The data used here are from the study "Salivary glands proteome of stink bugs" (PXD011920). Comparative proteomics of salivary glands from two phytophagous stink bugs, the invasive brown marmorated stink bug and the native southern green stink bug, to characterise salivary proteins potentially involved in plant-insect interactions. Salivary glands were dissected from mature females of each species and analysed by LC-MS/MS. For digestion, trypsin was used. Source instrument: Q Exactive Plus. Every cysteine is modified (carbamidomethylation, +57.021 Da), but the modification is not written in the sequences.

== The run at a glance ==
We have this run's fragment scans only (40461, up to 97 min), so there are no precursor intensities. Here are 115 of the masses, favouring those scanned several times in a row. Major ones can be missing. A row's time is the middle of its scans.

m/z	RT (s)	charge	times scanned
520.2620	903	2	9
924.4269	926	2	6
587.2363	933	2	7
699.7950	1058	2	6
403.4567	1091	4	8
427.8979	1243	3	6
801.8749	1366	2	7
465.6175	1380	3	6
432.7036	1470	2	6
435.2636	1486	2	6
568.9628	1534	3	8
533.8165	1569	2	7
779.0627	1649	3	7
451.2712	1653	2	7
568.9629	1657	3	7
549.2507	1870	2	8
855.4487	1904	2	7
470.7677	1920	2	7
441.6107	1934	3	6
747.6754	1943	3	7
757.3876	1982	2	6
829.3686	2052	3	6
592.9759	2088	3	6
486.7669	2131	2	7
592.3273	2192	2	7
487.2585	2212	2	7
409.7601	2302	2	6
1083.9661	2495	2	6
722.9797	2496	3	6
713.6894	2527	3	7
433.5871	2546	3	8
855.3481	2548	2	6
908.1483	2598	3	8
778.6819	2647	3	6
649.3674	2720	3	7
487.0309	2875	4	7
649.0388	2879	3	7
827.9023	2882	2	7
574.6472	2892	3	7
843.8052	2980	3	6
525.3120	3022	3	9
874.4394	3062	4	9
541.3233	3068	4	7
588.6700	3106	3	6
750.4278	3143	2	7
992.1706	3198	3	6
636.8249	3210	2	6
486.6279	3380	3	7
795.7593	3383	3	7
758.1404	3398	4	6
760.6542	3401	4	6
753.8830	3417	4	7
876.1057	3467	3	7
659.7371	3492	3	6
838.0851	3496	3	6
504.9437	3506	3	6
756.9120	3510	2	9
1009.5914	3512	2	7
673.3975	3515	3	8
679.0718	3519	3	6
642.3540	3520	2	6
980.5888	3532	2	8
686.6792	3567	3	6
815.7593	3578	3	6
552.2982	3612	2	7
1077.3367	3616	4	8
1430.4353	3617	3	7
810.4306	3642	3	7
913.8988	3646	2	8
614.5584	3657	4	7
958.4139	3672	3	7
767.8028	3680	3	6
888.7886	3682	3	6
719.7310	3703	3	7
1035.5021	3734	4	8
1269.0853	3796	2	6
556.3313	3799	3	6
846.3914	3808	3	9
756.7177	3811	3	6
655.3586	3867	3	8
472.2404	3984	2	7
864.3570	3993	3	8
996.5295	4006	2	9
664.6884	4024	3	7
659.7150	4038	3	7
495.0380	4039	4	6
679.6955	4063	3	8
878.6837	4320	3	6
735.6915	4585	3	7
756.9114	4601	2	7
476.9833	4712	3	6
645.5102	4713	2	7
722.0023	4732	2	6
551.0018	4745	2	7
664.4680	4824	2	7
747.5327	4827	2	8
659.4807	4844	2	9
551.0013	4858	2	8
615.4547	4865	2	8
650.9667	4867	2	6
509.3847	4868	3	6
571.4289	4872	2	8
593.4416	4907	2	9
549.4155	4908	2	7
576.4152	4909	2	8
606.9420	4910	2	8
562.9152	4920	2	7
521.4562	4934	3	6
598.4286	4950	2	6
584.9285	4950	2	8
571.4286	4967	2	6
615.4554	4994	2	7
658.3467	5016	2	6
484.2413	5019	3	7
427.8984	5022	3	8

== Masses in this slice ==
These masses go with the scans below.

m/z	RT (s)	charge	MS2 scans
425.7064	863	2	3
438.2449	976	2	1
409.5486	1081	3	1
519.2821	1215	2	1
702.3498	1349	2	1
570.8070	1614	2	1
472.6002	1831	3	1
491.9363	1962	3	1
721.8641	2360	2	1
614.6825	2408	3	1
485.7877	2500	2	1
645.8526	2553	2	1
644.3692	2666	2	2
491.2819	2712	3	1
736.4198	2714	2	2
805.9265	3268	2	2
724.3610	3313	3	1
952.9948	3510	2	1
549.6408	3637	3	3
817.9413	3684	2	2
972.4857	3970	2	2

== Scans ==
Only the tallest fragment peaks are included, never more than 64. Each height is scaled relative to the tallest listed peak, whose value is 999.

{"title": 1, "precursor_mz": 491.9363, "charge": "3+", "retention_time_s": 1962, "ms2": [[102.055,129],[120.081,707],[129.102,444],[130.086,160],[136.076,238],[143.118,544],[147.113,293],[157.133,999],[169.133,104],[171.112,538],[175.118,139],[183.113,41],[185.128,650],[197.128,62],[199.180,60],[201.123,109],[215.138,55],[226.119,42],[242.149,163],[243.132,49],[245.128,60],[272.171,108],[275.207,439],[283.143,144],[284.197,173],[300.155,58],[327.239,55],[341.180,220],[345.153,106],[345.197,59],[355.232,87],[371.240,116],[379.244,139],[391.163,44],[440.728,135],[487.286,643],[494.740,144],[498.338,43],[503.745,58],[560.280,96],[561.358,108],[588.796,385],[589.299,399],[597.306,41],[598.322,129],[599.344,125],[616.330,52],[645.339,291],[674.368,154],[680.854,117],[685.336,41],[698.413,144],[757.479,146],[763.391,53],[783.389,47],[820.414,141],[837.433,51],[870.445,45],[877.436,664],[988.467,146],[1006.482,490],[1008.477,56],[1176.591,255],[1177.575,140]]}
Assignment: LAIGIEGGFEPDKK (0.99)
Identified fragments: 157.133 (a2), 120.081 (imm F), 877.436 (y8), 185.128 (b2), 487.286 (y4), 143.118 (int IG-CO), 171.112 (int IG), 1006.482 (y9), 129.102 (y1-H2O), 275.207 (y2), 589.299 (y11 2+ isotope), 588.796 (y11 2+), 147.113 (y1), 645.339 (y12 2+), 1176.591 (y11), 341.180 (int PDK), 284.197 (int IGI), 242.149 (int AIG), 130.086 (y1-NH3), 988.467 (y9-H2O), 494.740 (y9-H2O 2+), 820.414 (y7), 102.055 (imm E), 598.322 (y5-H2O), 680.854 (y13 2+), 560.280 (y10 2+), 355.232 (b4), 503.745 (y9 2+), 300.155 (y5-NH3 2+), 327.239 (a4), 215.138 (int IE-CO), 763.391 (y6), 616.330 (y5), 243.132 (int IE), 391.163 (int EGGF)

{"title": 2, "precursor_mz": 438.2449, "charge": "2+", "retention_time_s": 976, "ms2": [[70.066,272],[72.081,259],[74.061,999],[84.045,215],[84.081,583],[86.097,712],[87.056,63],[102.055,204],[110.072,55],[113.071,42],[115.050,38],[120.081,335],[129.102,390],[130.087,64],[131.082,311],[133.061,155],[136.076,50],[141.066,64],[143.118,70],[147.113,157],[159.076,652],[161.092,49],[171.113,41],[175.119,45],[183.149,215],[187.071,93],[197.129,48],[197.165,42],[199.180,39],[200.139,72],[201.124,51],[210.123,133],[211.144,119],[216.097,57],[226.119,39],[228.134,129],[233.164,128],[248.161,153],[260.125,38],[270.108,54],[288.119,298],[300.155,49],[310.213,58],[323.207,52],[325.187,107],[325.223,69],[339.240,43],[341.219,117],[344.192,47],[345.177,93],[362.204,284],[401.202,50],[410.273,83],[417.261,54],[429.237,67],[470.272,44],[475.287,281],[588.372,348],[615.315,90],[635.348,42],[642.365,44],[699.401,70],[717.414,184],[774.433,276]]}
Assignment: TGEITVQK (0.98)
Identified fragments: 74.061 (a1), 86.097 (imm L/I), 159.076 (b2), 84.081 (imm K-NH3), 129.102 (y1-H2O), 588.372 (y5), 131.082 (a2), 288.119 (b3), 475.287 (y4), 774.433 (y7), 72.081 (imm V), 84.045 (imm E-H2O), 102.055 (imm E), 717.414 (y6), 147.113 (y1), 228.134 (int VQ), 187.071 (int GE), 200.139 (int VQ-CO), 699.401 (y6-H2O), 429.237 (parent-H2O 2+), 130.087 (y1-NH3), 141.066 (b2-H2O), 270.108 (b3-H2O), 201.124 (int TV), 401.202 (b4), 300.155 (int GEI), 260.125 (a3)

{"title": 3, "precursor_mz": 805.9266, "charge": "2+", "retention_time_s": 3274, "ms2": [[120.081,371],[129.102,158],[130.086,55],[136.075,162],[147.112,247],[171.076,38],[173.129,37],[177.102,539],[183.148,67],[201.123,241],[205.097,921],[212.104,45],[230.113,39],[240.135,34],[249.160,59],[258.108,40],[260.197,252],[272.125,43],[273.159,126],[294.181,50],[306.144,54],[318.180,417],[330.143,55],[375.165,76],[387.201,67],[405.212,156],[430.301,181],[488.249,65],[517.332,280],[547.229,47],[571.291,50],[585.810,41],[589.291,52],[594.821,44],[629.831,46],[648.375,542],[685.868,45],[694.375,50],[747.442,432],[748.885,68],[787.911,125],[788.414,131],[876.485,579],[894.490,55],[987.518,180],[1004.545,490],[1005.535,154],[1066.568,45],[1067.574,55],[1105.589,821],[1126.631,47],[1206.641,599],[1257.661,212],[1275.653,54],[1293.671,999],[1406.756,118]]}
Assignment: GFLSTTQEVMSGILK (0.99)
Identified fragments: 1293.671 (y12), 205.097 (b2), 1105.589 (y10), 1206.641 (y11), 876.485 (y8), 648.375 (y6), 177.102 (a2), 1004.545 (y9), 747.442 (y7), 318.180 (b3), 120.081 (imm F), 517.332 (y5), 260.197 (y2), 147.112 (y1), 201.123 (int LS), 430.301 (y4), 987.518 (y9-NH3), 129.102 (y1-H2O), 405.212 (b4), 1406.756 (y13), 387.201 (b4-H2O), 488.249 (b5-H2O), 130.086 (y1-NH3), 1275.653 (y12-H2O), 589.291 (b6-H2O), 212.104 (int TQ-H2O), 594.821 (y11-H2O 2+), 258.108 (int QE), 230.113 (int TQ), 173.129 (int LS-CO)

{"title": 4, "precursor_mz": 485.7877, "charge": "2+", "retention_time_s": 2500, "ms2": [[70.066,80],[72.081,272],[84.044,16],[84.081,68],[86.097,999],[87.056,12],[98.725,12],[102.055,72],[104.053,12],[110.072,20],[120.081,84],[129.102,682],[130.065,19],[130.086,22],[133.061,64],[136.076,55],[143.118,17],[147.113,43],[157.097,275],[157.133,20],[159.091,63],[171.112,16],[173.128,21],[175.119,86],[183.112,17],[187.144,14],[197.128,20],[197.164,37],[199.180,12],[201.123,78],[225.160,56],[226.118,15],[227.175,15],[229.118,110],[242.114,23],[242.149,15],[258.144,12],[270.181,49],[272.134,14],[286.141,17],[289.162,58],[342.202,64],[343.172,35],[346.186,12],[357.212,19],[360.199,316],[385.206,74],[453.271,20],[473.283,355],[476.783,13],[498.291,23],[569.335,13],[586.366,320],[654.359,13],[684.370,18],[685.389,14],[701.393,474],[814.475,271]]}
Assignment: GVLDLLANR (0.99)
Identified fragments: 86.097 (imm L/I), 129.102 (a2), 701.393 (y6), 473.283 (y4), 586.366 (y5), 360.199 (y3), 157.097 (b2), 72.081 (imm V), 814.475 (y7), 229.118 (int LD), 175.119 (y1), 201.123 (int LD-CO), 385.206 (b4), 342.202 (int LDL), 289.162 (y2), 270.181 (b3), 343.172 (y3-NH3), 498.291 (b5), 357.212 (a4), 684.370 (y6-NH3), 227.175 (int LL), 272.134 (y2-NH3), 569.335 (y5-NH3), 476.783 (parent-H2O 2+), 87.056 (imm N), 199.180 (int LL-CO)

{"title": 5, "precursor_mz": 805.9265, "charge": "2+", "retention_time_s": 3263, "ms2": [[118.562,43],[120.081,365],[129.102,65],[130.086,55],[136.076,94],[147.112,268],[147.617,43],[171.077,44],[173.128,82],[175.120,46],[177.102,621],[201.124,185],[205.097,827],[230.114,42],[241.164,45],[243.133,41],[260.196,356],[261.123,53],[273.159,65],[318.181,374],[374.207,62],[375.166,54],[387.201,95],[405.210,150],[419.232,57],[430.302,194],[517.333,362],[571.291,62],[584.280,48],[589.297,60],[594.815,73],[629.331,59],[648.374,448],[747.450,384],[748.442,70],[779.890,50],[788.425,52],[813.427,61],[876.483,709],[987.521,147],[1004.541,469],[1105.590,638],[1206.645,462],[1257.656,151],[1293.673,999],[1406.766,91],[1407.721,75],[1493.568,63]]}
Same precursor as scan 3 and at about the same time. Recurring here: scan 3's y6, y7, y8, y9, y10, y11, y12 and y13.
Assignment: GFLSTTQEVMSGILK (0.99)
Identified fragments: 1293.673 (y12), 205.097 (b2), 876.483 (y8), 1105.590 (y10), 177.102 (a2), 1004.541 (y9), 1206.645 (y11), 648.374 (y6), 747.450 (y7), 318.181 (b3), 120.081 (imm F), 517.333 (y5), 260.196 (y2), 147.112 (y1), 430.302 (y4), 201.124 (int LS), 405.210 (b4), 987.521 (y9-NH3), 387.201 (b4-H2O), 1406.766 (y13), 173.128 (int LS-CO), 594.815 (y11-H2O 2+), 129.102 (y1-H2O), 589.297 (b6-H2O), 130.086 (y1-NH3), 230.114 (int TQ)

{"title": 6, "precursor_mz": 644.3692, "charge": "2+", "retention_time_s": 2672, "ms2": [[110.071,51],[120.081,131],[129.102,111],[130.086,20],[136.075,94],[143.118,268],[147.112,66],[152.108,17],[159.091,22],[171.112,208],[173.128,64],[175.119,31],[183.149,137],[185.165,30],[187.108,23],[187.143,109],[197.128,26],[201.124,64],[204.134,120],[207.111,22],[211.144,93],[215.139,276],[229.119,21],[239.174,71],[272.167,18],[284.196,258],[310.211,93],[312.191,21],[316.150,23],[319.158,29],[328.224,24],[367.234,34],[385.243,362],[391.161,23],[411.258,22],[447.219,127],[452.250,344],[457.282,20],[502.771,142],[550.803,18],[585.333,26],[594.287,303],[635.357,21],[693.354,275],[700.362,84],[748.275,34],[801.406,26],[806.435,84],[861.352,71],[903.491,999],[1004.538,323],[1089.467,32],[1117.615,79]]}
Assignment: GLITPIVFGADGK (0.99)
Identified fragments: 903.491 (y9), 385.243 (b4), 452.250 (y9 2+), 1004.538 (y10), 594.287 (y6), 215.139 (int IT), 693.354 (y7), 143.118 (a2), 284.196 (b3), 171.112 (b2), 502.771 (y10 2+), 183.149 (int PI-CO), 120.081 (imm F), 447.219 (y5), 204.134 (y2), 129.102 (y1-H2O), 187.143 (int IT-CO), 310.211 (int PIV), 211.144 (int PI), 806.435 (y8), 1117.615 (y11), 147.112 (y1), 367.234 (b4-H2O), 319.158 (y3), 585.333 (int PIVFGA), 197.128 (int IT-H2O), 328.224 (int LIT), 187.108 (y2-NH3), 391.161 (int FGAD), 411.258 (int TPIV), 312.191 (int ITP), 635.357 (parent-H2O 2+), 457.282 (int PIVF), 130.086 (y1-NH3), 550.803 (y11-NH3 2+)

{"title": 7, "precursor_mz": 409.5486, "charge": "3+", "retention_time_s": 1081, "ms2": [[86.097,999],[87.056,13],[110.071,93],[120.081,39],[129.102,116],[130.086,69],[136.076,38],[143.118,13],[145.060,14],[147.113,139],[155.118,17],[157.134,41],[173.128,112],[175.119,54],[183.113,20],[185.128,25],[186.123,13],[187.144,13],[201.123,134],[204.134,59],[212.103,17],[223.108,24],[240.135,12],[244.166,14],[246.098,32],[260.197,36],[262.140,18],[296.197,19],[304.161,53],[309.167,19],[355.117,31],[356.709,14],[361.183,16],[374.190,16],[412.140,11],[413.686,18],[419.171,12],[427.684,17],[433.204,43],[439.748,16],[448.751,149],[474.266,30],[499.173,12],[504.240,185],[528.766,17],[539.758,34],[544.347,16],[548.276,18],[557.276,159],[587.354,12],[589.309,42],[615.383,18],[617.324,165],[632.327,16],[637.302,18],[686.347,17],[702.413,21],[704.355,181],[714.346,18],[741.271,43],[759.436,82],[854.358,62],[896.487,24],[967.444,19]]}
Assignment: IGCHGSAGNLLK (0.99)
Identified fragments: 86.097 (imm L/I), 557.276 (y11 2+), 448.751 (y9 2+), 147.113 (y1), 129.102 (y1-H2O), 110.071 (imm H), 759.436 (y8), 130.086 (y1-NH3), 854.358 (b9), 260.197 (y2), 355.117 (int GCH), 896.487 (y9), 702.413 (y7), 967.444 (b10), 615.383 (y6), 548.276 (y11-H2O 2+), 427.684 (b9 2+), 528.766 (y10 2+), 544.347 (y5), 439.748 (y9-H2O 2+), 244.166 (y4 2+), 145.060 (int GS), 187.144 (y3 2+), 143.118 (a2), 87.056 (imm N), 419.171 (b9-NH3 2+), 412.140 (int GCHG)

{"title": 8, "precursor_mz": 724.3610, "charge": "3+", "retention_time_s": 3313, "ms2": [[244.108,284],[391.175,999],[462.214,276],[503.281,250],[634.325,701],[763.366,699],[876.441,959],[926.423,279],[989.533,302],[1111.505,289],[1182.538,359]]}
Assignment: KLGDDSYFGQALLEMGEGLK (0.90)
Identified fragments: 876.441 (y8), 634.325 (y6), 763.366 (y7), 1182.538 (b11), 989.533 (y9), 1111.505 (b10), 926.423 (b8), 503.281 (y5)

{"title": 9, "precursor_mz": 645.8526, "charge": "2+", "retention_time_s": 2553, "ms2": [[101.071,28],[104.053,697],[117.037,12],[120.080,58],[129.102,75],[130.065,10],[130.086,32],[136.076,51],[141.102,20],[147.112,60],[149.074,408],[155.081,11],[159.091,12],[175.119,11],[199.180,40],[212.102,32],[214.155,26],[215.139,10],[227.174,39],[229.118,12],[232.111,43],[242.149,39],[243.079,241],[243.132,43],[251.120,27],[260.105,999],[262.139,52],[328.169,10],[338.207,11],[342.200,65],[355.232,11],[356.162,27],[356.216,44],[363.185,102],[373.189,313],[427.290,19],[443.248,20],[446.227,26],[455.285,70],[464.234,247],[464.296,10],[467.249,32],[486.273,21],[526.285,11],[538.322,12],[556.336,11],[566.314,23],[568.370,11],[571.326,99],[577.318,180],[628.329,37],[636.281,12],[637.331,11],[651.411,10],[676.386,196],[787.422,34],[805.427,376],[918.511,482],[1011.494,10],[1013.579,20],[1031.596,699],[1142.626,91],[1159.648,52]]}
Assignment: MQLLEVITTDK (0.99)
Identified fragments: 260.105 (b2), 1031.596 (y9), 104.053 (imm M), 918.511 (y8), 805.427 (y7), 373.189 (b3), 464.234 (y4), 243.079 (b2-NH3), 676.386 (y6), 577.318 (y5), 363.185 (y3), 571.326 (y10-H2O 2+), 1142.626 (y10-NH3), 129.102 (y1-H2O), 455.285 (int LLEV), 342.200 (int LEV), 147.112 (y1), 1159.648 (y10), 262.139 (y2), 356.216 (int LLE), 232.111 (a2), 243.132 (int LE), 199.180 (int LL-CO), 242.149 (int QL), 227.174 (int LL), 787.422 (y7-H2O), 130.086 (y1-NH3), 101.071 (imm Q), 356.162 (b3-NH3), 214.155 (int QL-CO), 446.227 (y4-H2O), 486.273 (b4), 1013.579 (y9-H2O), 443.248 (int EVIT), 229.118 (int EV), 637.331 (parent-NH3 2+), 355.232 (int QLL), 338.207 (int LLE-H2O), 215.139 (int IT)

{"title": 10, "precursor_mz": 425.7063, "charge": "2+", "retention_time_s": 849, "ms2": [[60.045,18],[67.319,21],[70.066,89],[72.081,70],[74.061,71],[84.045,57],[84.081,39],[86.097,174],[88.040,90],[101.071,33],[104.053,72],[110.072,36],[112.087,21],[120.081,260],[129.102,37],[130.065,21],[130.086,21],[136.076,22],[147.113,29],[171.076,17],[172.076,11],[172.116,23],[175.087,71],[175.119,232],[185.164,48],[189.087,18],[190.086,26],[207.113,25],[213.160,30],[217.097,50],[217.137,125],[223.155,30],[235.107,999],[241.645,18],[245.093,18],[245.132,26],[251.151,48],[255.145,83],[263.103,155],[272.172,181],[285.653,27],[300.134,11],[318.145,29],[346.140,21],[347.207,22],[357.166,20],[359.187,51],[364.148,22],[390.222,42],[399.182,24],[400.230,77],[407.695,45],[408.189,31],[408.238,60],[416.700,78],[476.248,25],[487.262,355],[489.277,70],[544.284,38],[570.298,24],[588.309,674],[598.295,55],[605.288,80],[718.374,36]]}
Assignment: DFTSQPR (0.90)
Identified fragments: 235.107 (a2), 588.309 (y5), 487.262 (y4), 120.081 (imm F), 175.119 (y1), 272.172 (y2), 263.103 (b2), 88.040 (a1), 70.066 (imm P), 255.145 (y2-NH3), 416.700 (parent-H2O 2+), 400.230 (y3), 74.061 (imm T), 84.045 (imm Q-NH3), 359.187 (y6-H2O 2+), 101.071 (imm Q), 285.653 (y5-H2O 2+), 570.298 (y5-H2O), 364.148 (b3), 112.087 (imm R-NH3), 346.140 (b3-H2O), 245.093 (b2-H2O), 60.045 (imm S), 189.087 (int TS), 171.076 (int TS-H2O)

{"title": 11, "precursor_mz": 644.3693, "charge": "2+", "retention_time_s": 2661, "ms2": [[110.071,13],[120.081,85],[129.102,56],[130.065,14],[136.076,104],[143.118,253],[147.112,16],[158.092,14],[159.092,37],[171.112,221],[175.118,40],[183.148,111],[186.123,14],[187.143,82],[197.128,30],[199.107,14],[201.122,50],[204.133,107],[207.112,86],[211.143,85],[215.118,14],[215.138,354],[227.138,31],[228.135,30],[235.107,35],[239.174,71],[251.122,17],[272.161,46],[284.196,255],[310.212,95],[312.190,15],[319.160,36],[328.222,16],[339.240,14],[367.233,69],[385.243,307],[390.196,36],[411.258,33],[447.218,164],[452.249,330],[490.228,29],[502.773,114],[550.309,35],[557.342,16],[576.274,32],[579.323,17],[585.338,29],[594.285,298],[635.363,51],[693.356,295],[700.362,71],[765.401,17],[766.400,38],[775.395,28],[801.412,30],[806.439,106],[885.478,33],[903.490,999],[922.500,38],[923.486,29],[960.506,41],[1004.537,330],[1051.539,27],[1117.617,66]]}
The same precursor as scan 6 and at about the same time. The peaks in common include that scan's y6, y7, y8, y9, y9 2+, y10, y10 2+ and y11.
Assignment: GLITPIVFGADGK (0.99)
Identified fragments: 903.490 (y9), 215.138 (int IT), 452.249 (y9 2+), 1004.537 (y10), 385.243 (b4), 594.285 (y6), 693.356 (y7), 284.196 (b3), 143.118 (a2), 171.112 (b2), 447.218 (y5), 502.773 (y10 2+), 183.148 (int PI-CO), 204.133 (y2), 806.439 (y8), 310.212 (int PIV), 120.081 (imm F), 211.143 (int PI), 187.143 (int IT-CO), 367.233 (b4-H2O), 1117.617 (y11), 129.102 (y1-H2O), 635.363 (parent-H2O 2+), 390.196 (y4), 319.160 (y3), 550.309 (y11-H2O 2+), 411.258 (int TPIV), 885.478 (y9-H2O), 576.274 (y6-H2O), 197.128 (int IT-H2O), 585.338 (int PIVFGA), 328.222 (int LIT), 147.112 (y1), 312.190 (int ITP), 199.107 (int TP), 186.123 (y2-H2O)

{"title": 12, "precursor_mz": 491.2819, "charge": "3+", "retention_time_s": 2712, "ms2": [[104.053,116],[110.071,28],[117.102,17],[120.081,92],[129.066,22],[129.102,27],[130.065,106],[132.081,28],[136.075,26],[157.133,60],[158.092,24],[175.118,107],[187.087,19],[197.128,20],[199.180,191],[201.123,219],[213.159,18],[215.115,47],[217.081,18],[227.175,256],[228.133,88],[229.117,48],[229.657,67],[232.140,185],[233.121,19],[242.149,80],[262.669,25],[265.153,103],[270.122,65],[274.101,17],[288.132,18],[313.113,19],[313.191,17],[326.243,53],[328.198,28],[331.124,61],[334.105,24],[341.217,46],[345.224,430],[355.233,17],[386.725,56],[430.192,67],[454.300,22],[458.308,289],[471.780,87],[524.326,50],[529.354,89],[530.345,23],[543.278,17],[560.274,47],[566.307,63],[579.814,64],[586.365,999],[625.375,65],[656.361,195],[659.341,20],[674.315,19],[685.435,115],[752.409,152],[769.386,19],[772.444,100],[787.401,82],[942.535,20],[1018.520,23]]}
Assignment: ILVQSDMVGAIIGR (0.85); alternatively LLVQSDMVGAIIGR (0.15)
Mass alone cannot separate the I and L versions.
Identified fragments for the leading candidate: 586.365 (y6), 345.224 (y3), 458.308 (y4), 227.175 (b2), 656.361 (b6), 199.180 (a2), 232.140 (y2), 104.053 (imm M), 685.435 (y7), 175.118 (y1), 228.133 (int VQ), 787.401 (b7), 242.149 (int GAI), 229.657 (y4 2+), 430.192 (int VQSD), 331.124 (int QSD), 326.243 (b3), 215.115 (y2-NH3), 341.217 (int LVQ), 328.198 (y3-NH3), 334.105 (int SDM), 158.092 (y1-NH3), 129.066 (int GA), 454.300 (b4), 313.113 (int QSD-H2O), 769.386 (b7-H2O), 213.159 (int LV), 355.233 (int GAII)

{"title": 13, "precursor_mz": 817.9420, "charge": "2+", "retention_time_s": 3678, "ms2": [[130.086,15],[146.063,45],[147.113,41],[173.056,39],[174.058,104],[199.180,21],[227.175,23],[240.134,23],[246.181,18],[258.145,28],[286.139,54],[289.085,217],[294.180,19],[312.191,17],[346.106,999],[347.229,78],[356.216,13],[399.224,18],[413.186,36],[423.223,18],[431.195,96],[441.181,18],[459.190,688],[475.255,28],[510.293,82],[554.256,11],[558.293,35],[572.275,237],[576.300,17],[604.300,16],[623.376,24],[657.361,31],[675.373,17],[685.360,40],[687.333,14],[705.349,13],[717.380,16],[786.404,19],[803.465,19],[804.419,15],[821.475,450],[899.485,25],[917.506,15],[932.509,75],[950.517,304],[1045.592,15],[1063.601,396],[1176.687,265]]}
Assignment: [Acetyl]-MDGLLLEPTLYTVK (0.99)
Identified fragments: 346.106 (b3), 459.190 (b4), 821.475 (y7), 1063.601 (y9), 950.517 (y8), 1176.687 (y10), 572.275 (b5), 289.085 (b2), 174.058 (b1), 431.195 (a4), 510.293 (y4), 347.229 (y3), 932.509 (y8-H2O), 286.139 (int DGL), 146.063 (a1), 147.113 (y1), 685.360 (b6), 173.056 (int DG), 657.361 (a6), 475.255 (int PTLY), 623.376 (y5), 227.175 (int LL), 199.180 (int LL-CO), 294.180 (int PTL-H2O), 803.465 (y7-H2O), 246.181 (y2), 399.224 (int DGLL), 441.181 (b4-H2O), 312.191 (int PTL), 576.300 (int PTLYT), 675.373 (int PTLYTV), 130.086 (y1-NH3), 1045.592 (y9-H2O), 356.216 (int LLE)

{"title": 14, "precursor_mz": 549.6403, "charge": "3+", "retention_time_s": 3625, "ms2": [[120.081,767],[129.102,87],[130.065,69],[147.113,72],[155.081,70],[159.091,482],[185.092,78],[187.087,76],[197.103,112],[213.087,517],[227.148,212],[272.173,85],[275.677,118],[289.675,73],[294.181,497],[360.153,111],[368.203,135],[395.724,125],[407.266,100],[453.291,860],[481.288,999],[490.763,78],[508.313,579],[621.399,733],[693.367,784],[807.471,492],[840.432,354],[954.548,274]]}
Assignment: GRPGIPDFWLTIFK (0.99)
Identified fragments: 481.288 (b5), 453.291 (a5), 693.367 (b7), 120.081 (imm F), 621.399 (y5), 508.313 (y4), 213.087 (int PD), 294.181 (y2), 807.471 (y6), 159.091 (imm W), 840.432 (b8), 954.548 (y7), 368.203 (b4), 395.724 (y6-NH3 2+), 197.103 (b2-NH3), 360.153 (int PDF), 407.266 (y3), 129.102 (y1-H2O), 185.092 (int PD-CO), 289.675 (b6 2+), 147.113 (y1), 155.081 (int PG)

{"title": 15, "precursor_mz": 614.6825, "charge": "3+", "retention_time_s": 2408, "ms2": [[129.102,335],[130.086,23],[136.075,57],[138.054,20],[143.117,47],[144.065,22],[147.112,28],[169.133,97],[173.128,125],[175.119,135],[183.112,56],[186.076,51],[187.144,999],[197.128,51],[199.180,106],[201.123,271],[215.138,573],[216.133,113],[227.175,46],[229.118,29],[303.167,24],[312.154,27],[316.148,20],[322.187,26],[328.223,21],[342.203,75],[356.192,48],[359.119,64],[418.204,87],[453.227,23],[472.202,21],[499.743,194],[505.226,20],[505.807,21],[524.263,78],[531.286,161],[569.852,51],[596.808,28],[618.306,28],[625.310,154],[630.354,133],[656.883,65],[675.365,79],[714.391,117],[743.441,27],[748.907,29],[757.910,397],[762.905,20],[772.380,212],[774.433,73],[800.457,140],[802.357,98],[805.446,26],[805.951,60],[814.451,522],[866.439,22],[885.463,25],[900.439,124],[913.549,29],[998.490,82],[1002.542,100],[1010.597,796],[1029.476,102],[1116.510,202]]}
Assignment: TLLSDSSKPLGLVINER (0.99)
Identified fragments: 187.144 (a2), 1010.597 (y9), 215.138 (b2), 814.451 (y15 2+), 757.910 (y14 2+), 201.123 (int LS), 531.286 (y4), 800.457 (y7), 175.119 (y1), 630.354 (y5), 173.128 (int LS-CO), 714.391 (y13 2+), 216.133 (int SK), 199.180 (int LL-CO), 418.204 (y3), 656.883 (y12 2+), 805.951 (y15-NH3 2+), 183.112 (int LS-H2O), 197.128 (b2-H2O), 569.852 (y10 2+), 227.175 (int LL), 748.907 (y14-H2O 2+), 913.549 (y8), 743.441 (y6), 805.446 (y15-H2O 2+), 303.167 (int SSK), 505.807 (y9 2+), 328.223 (b3), 316.148 (int LSD)

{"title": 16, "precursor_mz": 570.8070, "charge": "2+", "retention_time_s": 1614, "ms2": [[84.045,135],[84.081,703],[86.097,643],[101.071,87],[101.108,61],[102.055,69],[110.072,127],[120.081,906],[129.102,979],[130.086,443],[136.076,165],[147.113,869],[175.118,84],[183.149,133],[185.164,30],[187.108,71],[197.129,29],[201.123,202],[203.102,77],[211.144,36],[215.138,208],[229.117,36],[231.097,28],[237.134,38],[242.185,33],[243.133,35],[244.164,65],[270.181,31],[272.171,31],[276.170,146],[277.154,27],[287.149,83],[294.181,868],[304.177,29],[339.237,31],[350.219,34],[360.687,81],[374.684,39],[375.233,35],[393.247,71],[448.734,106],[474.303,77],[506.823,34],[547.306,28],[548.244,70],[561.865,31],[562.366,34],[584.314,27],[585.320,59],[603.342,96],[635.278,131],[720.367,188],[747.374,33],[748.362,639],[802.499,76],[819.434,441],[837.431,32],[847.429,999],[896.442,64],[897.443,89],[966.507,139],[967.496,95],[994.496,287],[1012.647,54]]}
Assignment: FRDESLVFK (0.99)
Identified fragments: 847.429 (b7), 129.102 (y1-H2O), 120.081 (imm F), 147.113 (y1), 294.181 (y2), 84.081 (imm K-NH3), 86.097 (imm L/I), 748.362 (b6), 130.086 (y1-NH3), 819.434 (a7), 994.496 (b8), 201.123 (int SL), 720.367 (a6), 276.170 (y2-H2O), 966.507 (a8), 84.045 (imm E-H2O), 635.278 (b5), 287.149 (b2-NH3), 393.247 (y3), 548.244 (b4), 102.055 (imm E), 101.108 (imm K), 374.684 (b6 2+), 837.431 (y7), 304.177 (b2), 277.154 (y2-NH3)

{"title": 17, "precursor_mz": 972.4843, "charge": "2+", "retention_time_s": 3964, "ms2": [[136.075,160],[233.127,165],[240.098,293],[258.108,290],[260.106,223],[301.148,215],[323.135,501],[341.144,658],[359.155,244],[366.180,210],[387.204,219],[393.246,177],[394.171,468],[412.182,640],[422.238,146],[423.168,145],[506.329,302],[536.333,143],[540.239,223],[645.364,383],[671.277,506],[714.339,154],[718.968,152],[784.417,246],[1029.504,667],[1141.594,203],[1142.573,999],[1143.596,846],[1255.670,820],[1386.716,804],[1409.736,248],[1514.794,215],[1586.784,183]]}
Assignment: EQTAQMLLNMYDLFVK (0.99)
Identified fragments: 1142.573 (y9), 1255.670 (y10), 1386.716 (y11), 1029.504 (b9), 341.144 (b3-H2O), 412.182 (b4-H2O), 671.277 (b6-H2O), 506.329 (y4), 240.098 (b2-H2O), 258.108 (b2), 784.417 (y6), 359.155 (b3), 260.106 (int QM), 540.239 (b5-H2O), 301.148 (int QTA), 1514.794 (y12), 393.246 (y3), 136.075 (imm Y)

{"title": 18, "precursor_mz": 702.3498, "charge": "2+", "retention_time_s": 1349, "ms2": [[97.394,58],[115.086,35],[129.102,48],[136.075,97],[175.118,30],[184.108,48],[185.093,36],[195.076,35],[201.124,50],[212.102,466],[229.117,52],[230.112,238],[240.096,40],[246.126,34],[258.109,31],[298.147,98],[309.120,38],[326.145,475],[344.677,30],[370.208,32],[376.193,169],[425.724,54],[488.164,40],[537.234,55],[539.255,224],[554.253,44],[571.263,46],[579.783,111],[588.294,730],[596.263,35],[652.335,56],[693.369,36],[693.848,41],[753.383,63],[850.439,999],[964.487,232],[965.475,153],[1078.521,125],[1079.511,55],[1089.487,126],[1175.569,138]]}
Assignment: LDPNNPTLYSNR (0.99)
Identified fragments: 850.439 (y7), 588.294 (y10 2+), 326.145 (int PNN), 212.102 (int PN), 964.487 (y8), 539.255 (y4), 376.193 (y3), 1175.569 (y10), 1078.521 (y9), 579.783 (y10-NH3 2+), 136.075 (imm Y), 753.383 (y6), 652.335 (y5), 537.234 (b5-NH3), 425.724 (y7 2+), 229.117 (b2), 201.124 (a2), 184.108 (int PN-CO), 554.253 (b5), 175.118 (y1)

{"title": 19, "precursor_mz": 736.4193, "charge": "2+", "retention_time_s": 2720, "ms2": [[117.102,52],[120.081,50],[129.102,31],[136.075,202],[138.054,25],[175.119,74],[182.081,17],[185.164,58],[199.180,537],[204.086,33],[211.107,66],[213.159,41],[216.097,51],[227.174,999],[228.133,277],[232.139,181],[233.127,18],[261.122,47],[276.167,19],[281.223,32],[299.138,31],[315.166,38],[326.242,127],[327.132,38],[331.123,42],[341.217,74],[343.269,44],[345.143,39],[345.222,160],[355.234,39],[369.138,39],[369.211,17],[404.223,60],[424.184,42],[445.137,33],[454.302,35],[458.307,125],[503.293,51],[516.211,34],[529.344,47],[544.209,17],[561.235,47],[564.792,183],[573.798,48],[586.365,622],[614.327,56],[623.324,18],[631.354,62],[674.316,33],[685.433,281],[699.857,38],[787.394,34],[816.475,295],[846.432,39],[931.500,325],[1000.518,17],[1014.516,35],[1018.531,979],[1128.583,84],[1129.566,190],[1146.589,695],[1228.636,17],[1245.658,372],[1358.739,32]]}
Same neutral mass as scan 12, at another charge and at about the same time. Shared peaks include that scan's b4, b7, y1, y2, y3, y4, y6 and y7.
Assignment: ILVQSDMVGAIIGR (0.85); alternatively LLVQSDMVGAIIGR (0.15)
Mass alone cannot separate the I and L versions.
Identified fragments for the leading candidate: 227.174 (b2), 1018.531 (y10), 1146.589 (y11), 586.365 (y6), 199.180 (a2), 1245.658 (y12), 931.500 (y9), 816.475 (y8), 685.433 (y7), 228.133 (int VQ), 1129.566 (y11-NH3), 564.792 (y11-H2O 2+), 232.139 (y2), 345.222 (y3), 326.242 (b3), 458.307 (y4), 1128.583 (y11-H2O), 175.119 (y1), 341.217 (int LVQ), 185.164 (int LV-CO), 614.327 (y12-H2O 2+), 216.097 (int QS), 573.798 (y11 2+), 529.344 (y5), 331.123 (int QSD), 213.159 (int LV), 355.234 (int GAII), 315.166 (int VQS), 1014.516 (b10), 454.302 (b4), 787.394 (b7), 1358.739 (y13), 1000.518 (y10-H2O), 1228.636 (y12-NH3)

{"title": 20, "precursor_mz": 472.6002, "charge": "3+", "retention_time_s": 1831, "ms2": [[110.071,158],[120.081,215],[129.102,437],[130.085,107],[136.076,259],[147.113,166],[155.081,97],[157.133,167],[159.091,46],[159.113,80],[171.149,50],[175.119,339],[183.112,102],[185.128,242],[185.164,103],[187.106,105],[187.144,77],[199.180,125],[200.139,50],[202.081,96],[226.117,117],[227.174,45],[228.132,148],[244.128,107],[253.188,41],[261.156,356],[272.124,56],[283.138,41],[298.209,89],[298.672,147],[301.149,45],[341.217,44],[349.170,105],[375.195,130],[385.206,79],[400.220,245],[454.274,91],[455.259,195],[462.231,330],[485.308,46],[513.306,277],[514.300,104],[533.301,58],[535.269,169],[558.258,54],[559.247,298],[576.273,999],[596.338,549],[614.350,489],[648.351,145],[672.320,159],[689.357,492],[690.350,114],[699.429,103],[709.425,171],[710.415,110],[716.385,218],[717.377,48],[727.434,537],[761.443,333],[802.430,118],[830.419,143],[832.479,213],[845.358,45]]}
Assignment: KGDVLTLLNSNNK (0.99)
Identified fragments: 576.273 (y5), 596.338 (b6-H2O), 727.434 (b7), 689.357 (y6), 614.350 (b6), 129.102 (y1-H2O), 261.156 (y2), 462.231 (y4), 559.247 (y5-NH3), 513.306 (b5), 400.220 (b4), 709.425 (b7-H2O), 147.113 (y1), 672.320 (y6-NH3), 228.132 (int LN), 298.672 (b6-H2O 2+), 375.195 (y3), 199.180 (int LL-CO), 802.430 (y7), 710.415 (b7-NH3), 244.128 (y2-NH3), 130.085 (y1-NH3), 202.081 (int NS), 385.206 (int GDVL), 272.124 (int GDV), 558.258 (y5-H2O), 200.139 (int LN-CO), 485.308 (a5), 301.149 (b3), 227.174 (int LL), 341.217 (int LLN), 283.138 (b3-H2O)

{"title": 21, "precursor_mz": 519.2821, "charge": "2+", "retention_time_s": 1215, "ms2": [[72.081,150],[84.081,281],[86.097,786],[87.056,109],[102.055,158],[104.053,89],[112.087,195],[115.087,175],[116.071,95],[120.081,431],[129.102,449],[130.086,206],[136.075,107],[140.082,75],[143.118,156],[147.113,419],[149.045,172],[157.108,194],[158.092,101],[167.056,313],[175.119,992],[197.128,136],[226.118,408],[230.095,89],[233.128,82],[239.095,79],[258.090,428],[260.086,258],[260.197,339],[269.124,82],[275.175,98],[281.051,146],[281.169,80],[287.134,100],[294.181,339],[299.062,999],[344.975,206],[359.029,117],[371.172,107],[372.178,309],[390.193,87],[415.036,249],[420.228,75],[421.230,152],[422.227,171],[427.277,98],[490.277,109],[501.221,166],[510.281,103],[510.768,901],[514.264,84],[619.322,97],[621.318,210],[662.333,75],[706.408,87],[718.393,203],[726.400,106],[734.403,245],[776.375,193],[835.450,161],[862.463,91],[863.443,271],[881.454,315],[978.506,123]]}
Assignment: RYVAMLER (0.99)
Identified fragments: 175.119 (y1), 510.768 (parent-NH3 2+), 86.097 (imm L/I), 881.454 (y7), 863.443 (b7), 734.403 (b6), 621.318 (b5), 718.393 (y6), 112.087 (imm R-NH3), 157.108 (y1-H2O), 835.450 (a7), 102.055 (imm E), 72.081 (imm V), 490.277 (b4), 136.075 (imm Y), 510.281 (parent-H2O 2+), 158.092 (y1-NH3), 287.134 (y2-NH3), 619.322 (y5), 104.053 (imm M), 706.408 (a6)

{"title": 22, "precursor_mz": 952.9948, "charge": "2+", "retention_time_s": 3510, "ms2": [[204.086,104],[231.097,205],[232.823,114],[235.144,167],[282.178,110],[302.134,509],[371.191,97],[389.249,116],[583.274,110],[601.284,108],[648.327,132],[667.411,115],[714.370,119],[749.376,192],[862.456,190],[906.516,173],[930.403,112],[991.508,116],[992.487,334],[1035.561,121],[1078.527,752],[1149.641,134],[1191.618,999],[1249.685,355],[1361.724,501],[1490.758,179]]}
Assignment: TEALEGILSEITGSDITR (0.99)
Identified fragments: 1191.618 (y11), 1078.527 (y10), 302.134 (b3), 1361.724 (y13), 231.097 (b2), 749.376 (y7), 862.456 (y8), 1490.758 (y14), 648.327 (y6), 714.370 (b7), 389.249 (y3), 991.508 (y9), 583.274 (b6-H2O), 601.284 (b6), 371.191 (int ALEG)

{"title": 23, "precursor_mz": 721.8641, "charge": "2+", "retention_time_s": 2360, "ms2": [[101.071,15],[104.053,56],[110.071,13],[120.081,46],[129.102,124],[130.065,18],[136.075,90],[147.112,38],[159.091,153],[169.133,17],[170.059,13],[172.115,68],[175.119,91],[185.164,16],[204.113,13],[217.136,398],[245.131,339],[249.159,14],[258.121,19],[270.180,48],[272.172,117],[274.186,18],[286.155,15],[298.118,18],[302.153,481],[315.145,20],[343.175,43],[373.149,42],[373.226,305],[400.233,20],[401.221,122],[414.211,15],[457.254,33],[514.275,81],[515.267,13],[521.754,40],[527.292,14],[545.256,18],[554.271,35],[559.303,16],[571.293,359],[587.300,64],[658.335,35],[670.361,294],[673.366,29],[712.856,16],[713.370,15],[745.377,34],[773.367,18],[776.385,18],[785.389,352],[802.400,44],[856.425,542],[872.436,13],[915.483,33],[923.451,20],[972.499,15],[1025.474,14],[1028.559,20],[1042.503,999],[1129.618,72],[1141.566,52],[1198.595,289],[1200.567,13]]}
Assignment: MLGVWADVGGGGPAR (0.99)
Identified fragments: 1042.503 (y11), 856.425 (y10), 302.153 (b3), 217.136 (a2), 571.293 (y7), 785.389 (y9), 245.131 (b2), 373.226 (a4), 670.361 (y8), 1198.595 (y13), 159.091 (imm W), 401.221 (b4), 175.119 (y1), 514.275 (y6), 587.300 (b5), 104.053 (imm M), 1141.566 (y12), 270.180 (int LGV), 343.175 (int GVW), 373.149 (int WAD), 521.754 (y11 2+), 554.271 (y7-NH3), 658.335 (b6), 457.254 (y5), 400.233 (y4), 258.121 (int WA), 773.367 (b7), 712.856 (parent-H2O 2+), 559.303 (a5), 286.155 (int VW), 414.211 (int GVWA), 1025.474 (b11-H2O), 872.436 (b8)

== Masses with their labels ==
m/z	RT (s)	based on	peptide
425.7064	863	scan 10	DFTSQPR
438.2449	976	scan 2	TGEITVQK
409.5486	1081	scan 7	IGCHGSAGNLLK
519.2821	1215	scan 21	RYVAMLER
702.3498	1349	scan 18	LDPNNPTLYSNR
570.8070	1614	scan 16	FRDESLVFK
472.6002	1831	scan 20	KGDVLTLLNSNNK
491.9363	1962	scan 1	LAIGIEGGFEPDKK
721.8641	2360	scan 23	MLGVWADVGGGGPAR
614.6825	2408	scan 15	TLLSDSSKPLGLVINER
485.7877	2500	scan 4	GVLDLLANR
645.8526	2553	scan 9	MQLLEVITTDK
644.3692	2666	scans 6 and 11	GLITPIVFGADGK
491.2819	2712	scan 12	ILVQSDMVGAIIGR
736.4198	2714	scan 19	ILVQSDMVGAIIGR
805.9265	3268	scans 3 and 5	GFLSTTQEVMSGILK
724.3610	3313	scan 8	KLGDDSYFGQALLEMGEGLK
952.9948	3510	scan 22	TEALEGILSEITGSDITR
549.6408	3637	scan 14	GRPGIPDFWLTIFK
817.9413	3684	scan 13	[Acetyl]-MDGLLLEPTLYTVK
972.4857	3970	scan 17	EQTAQMLLNMYDLFVK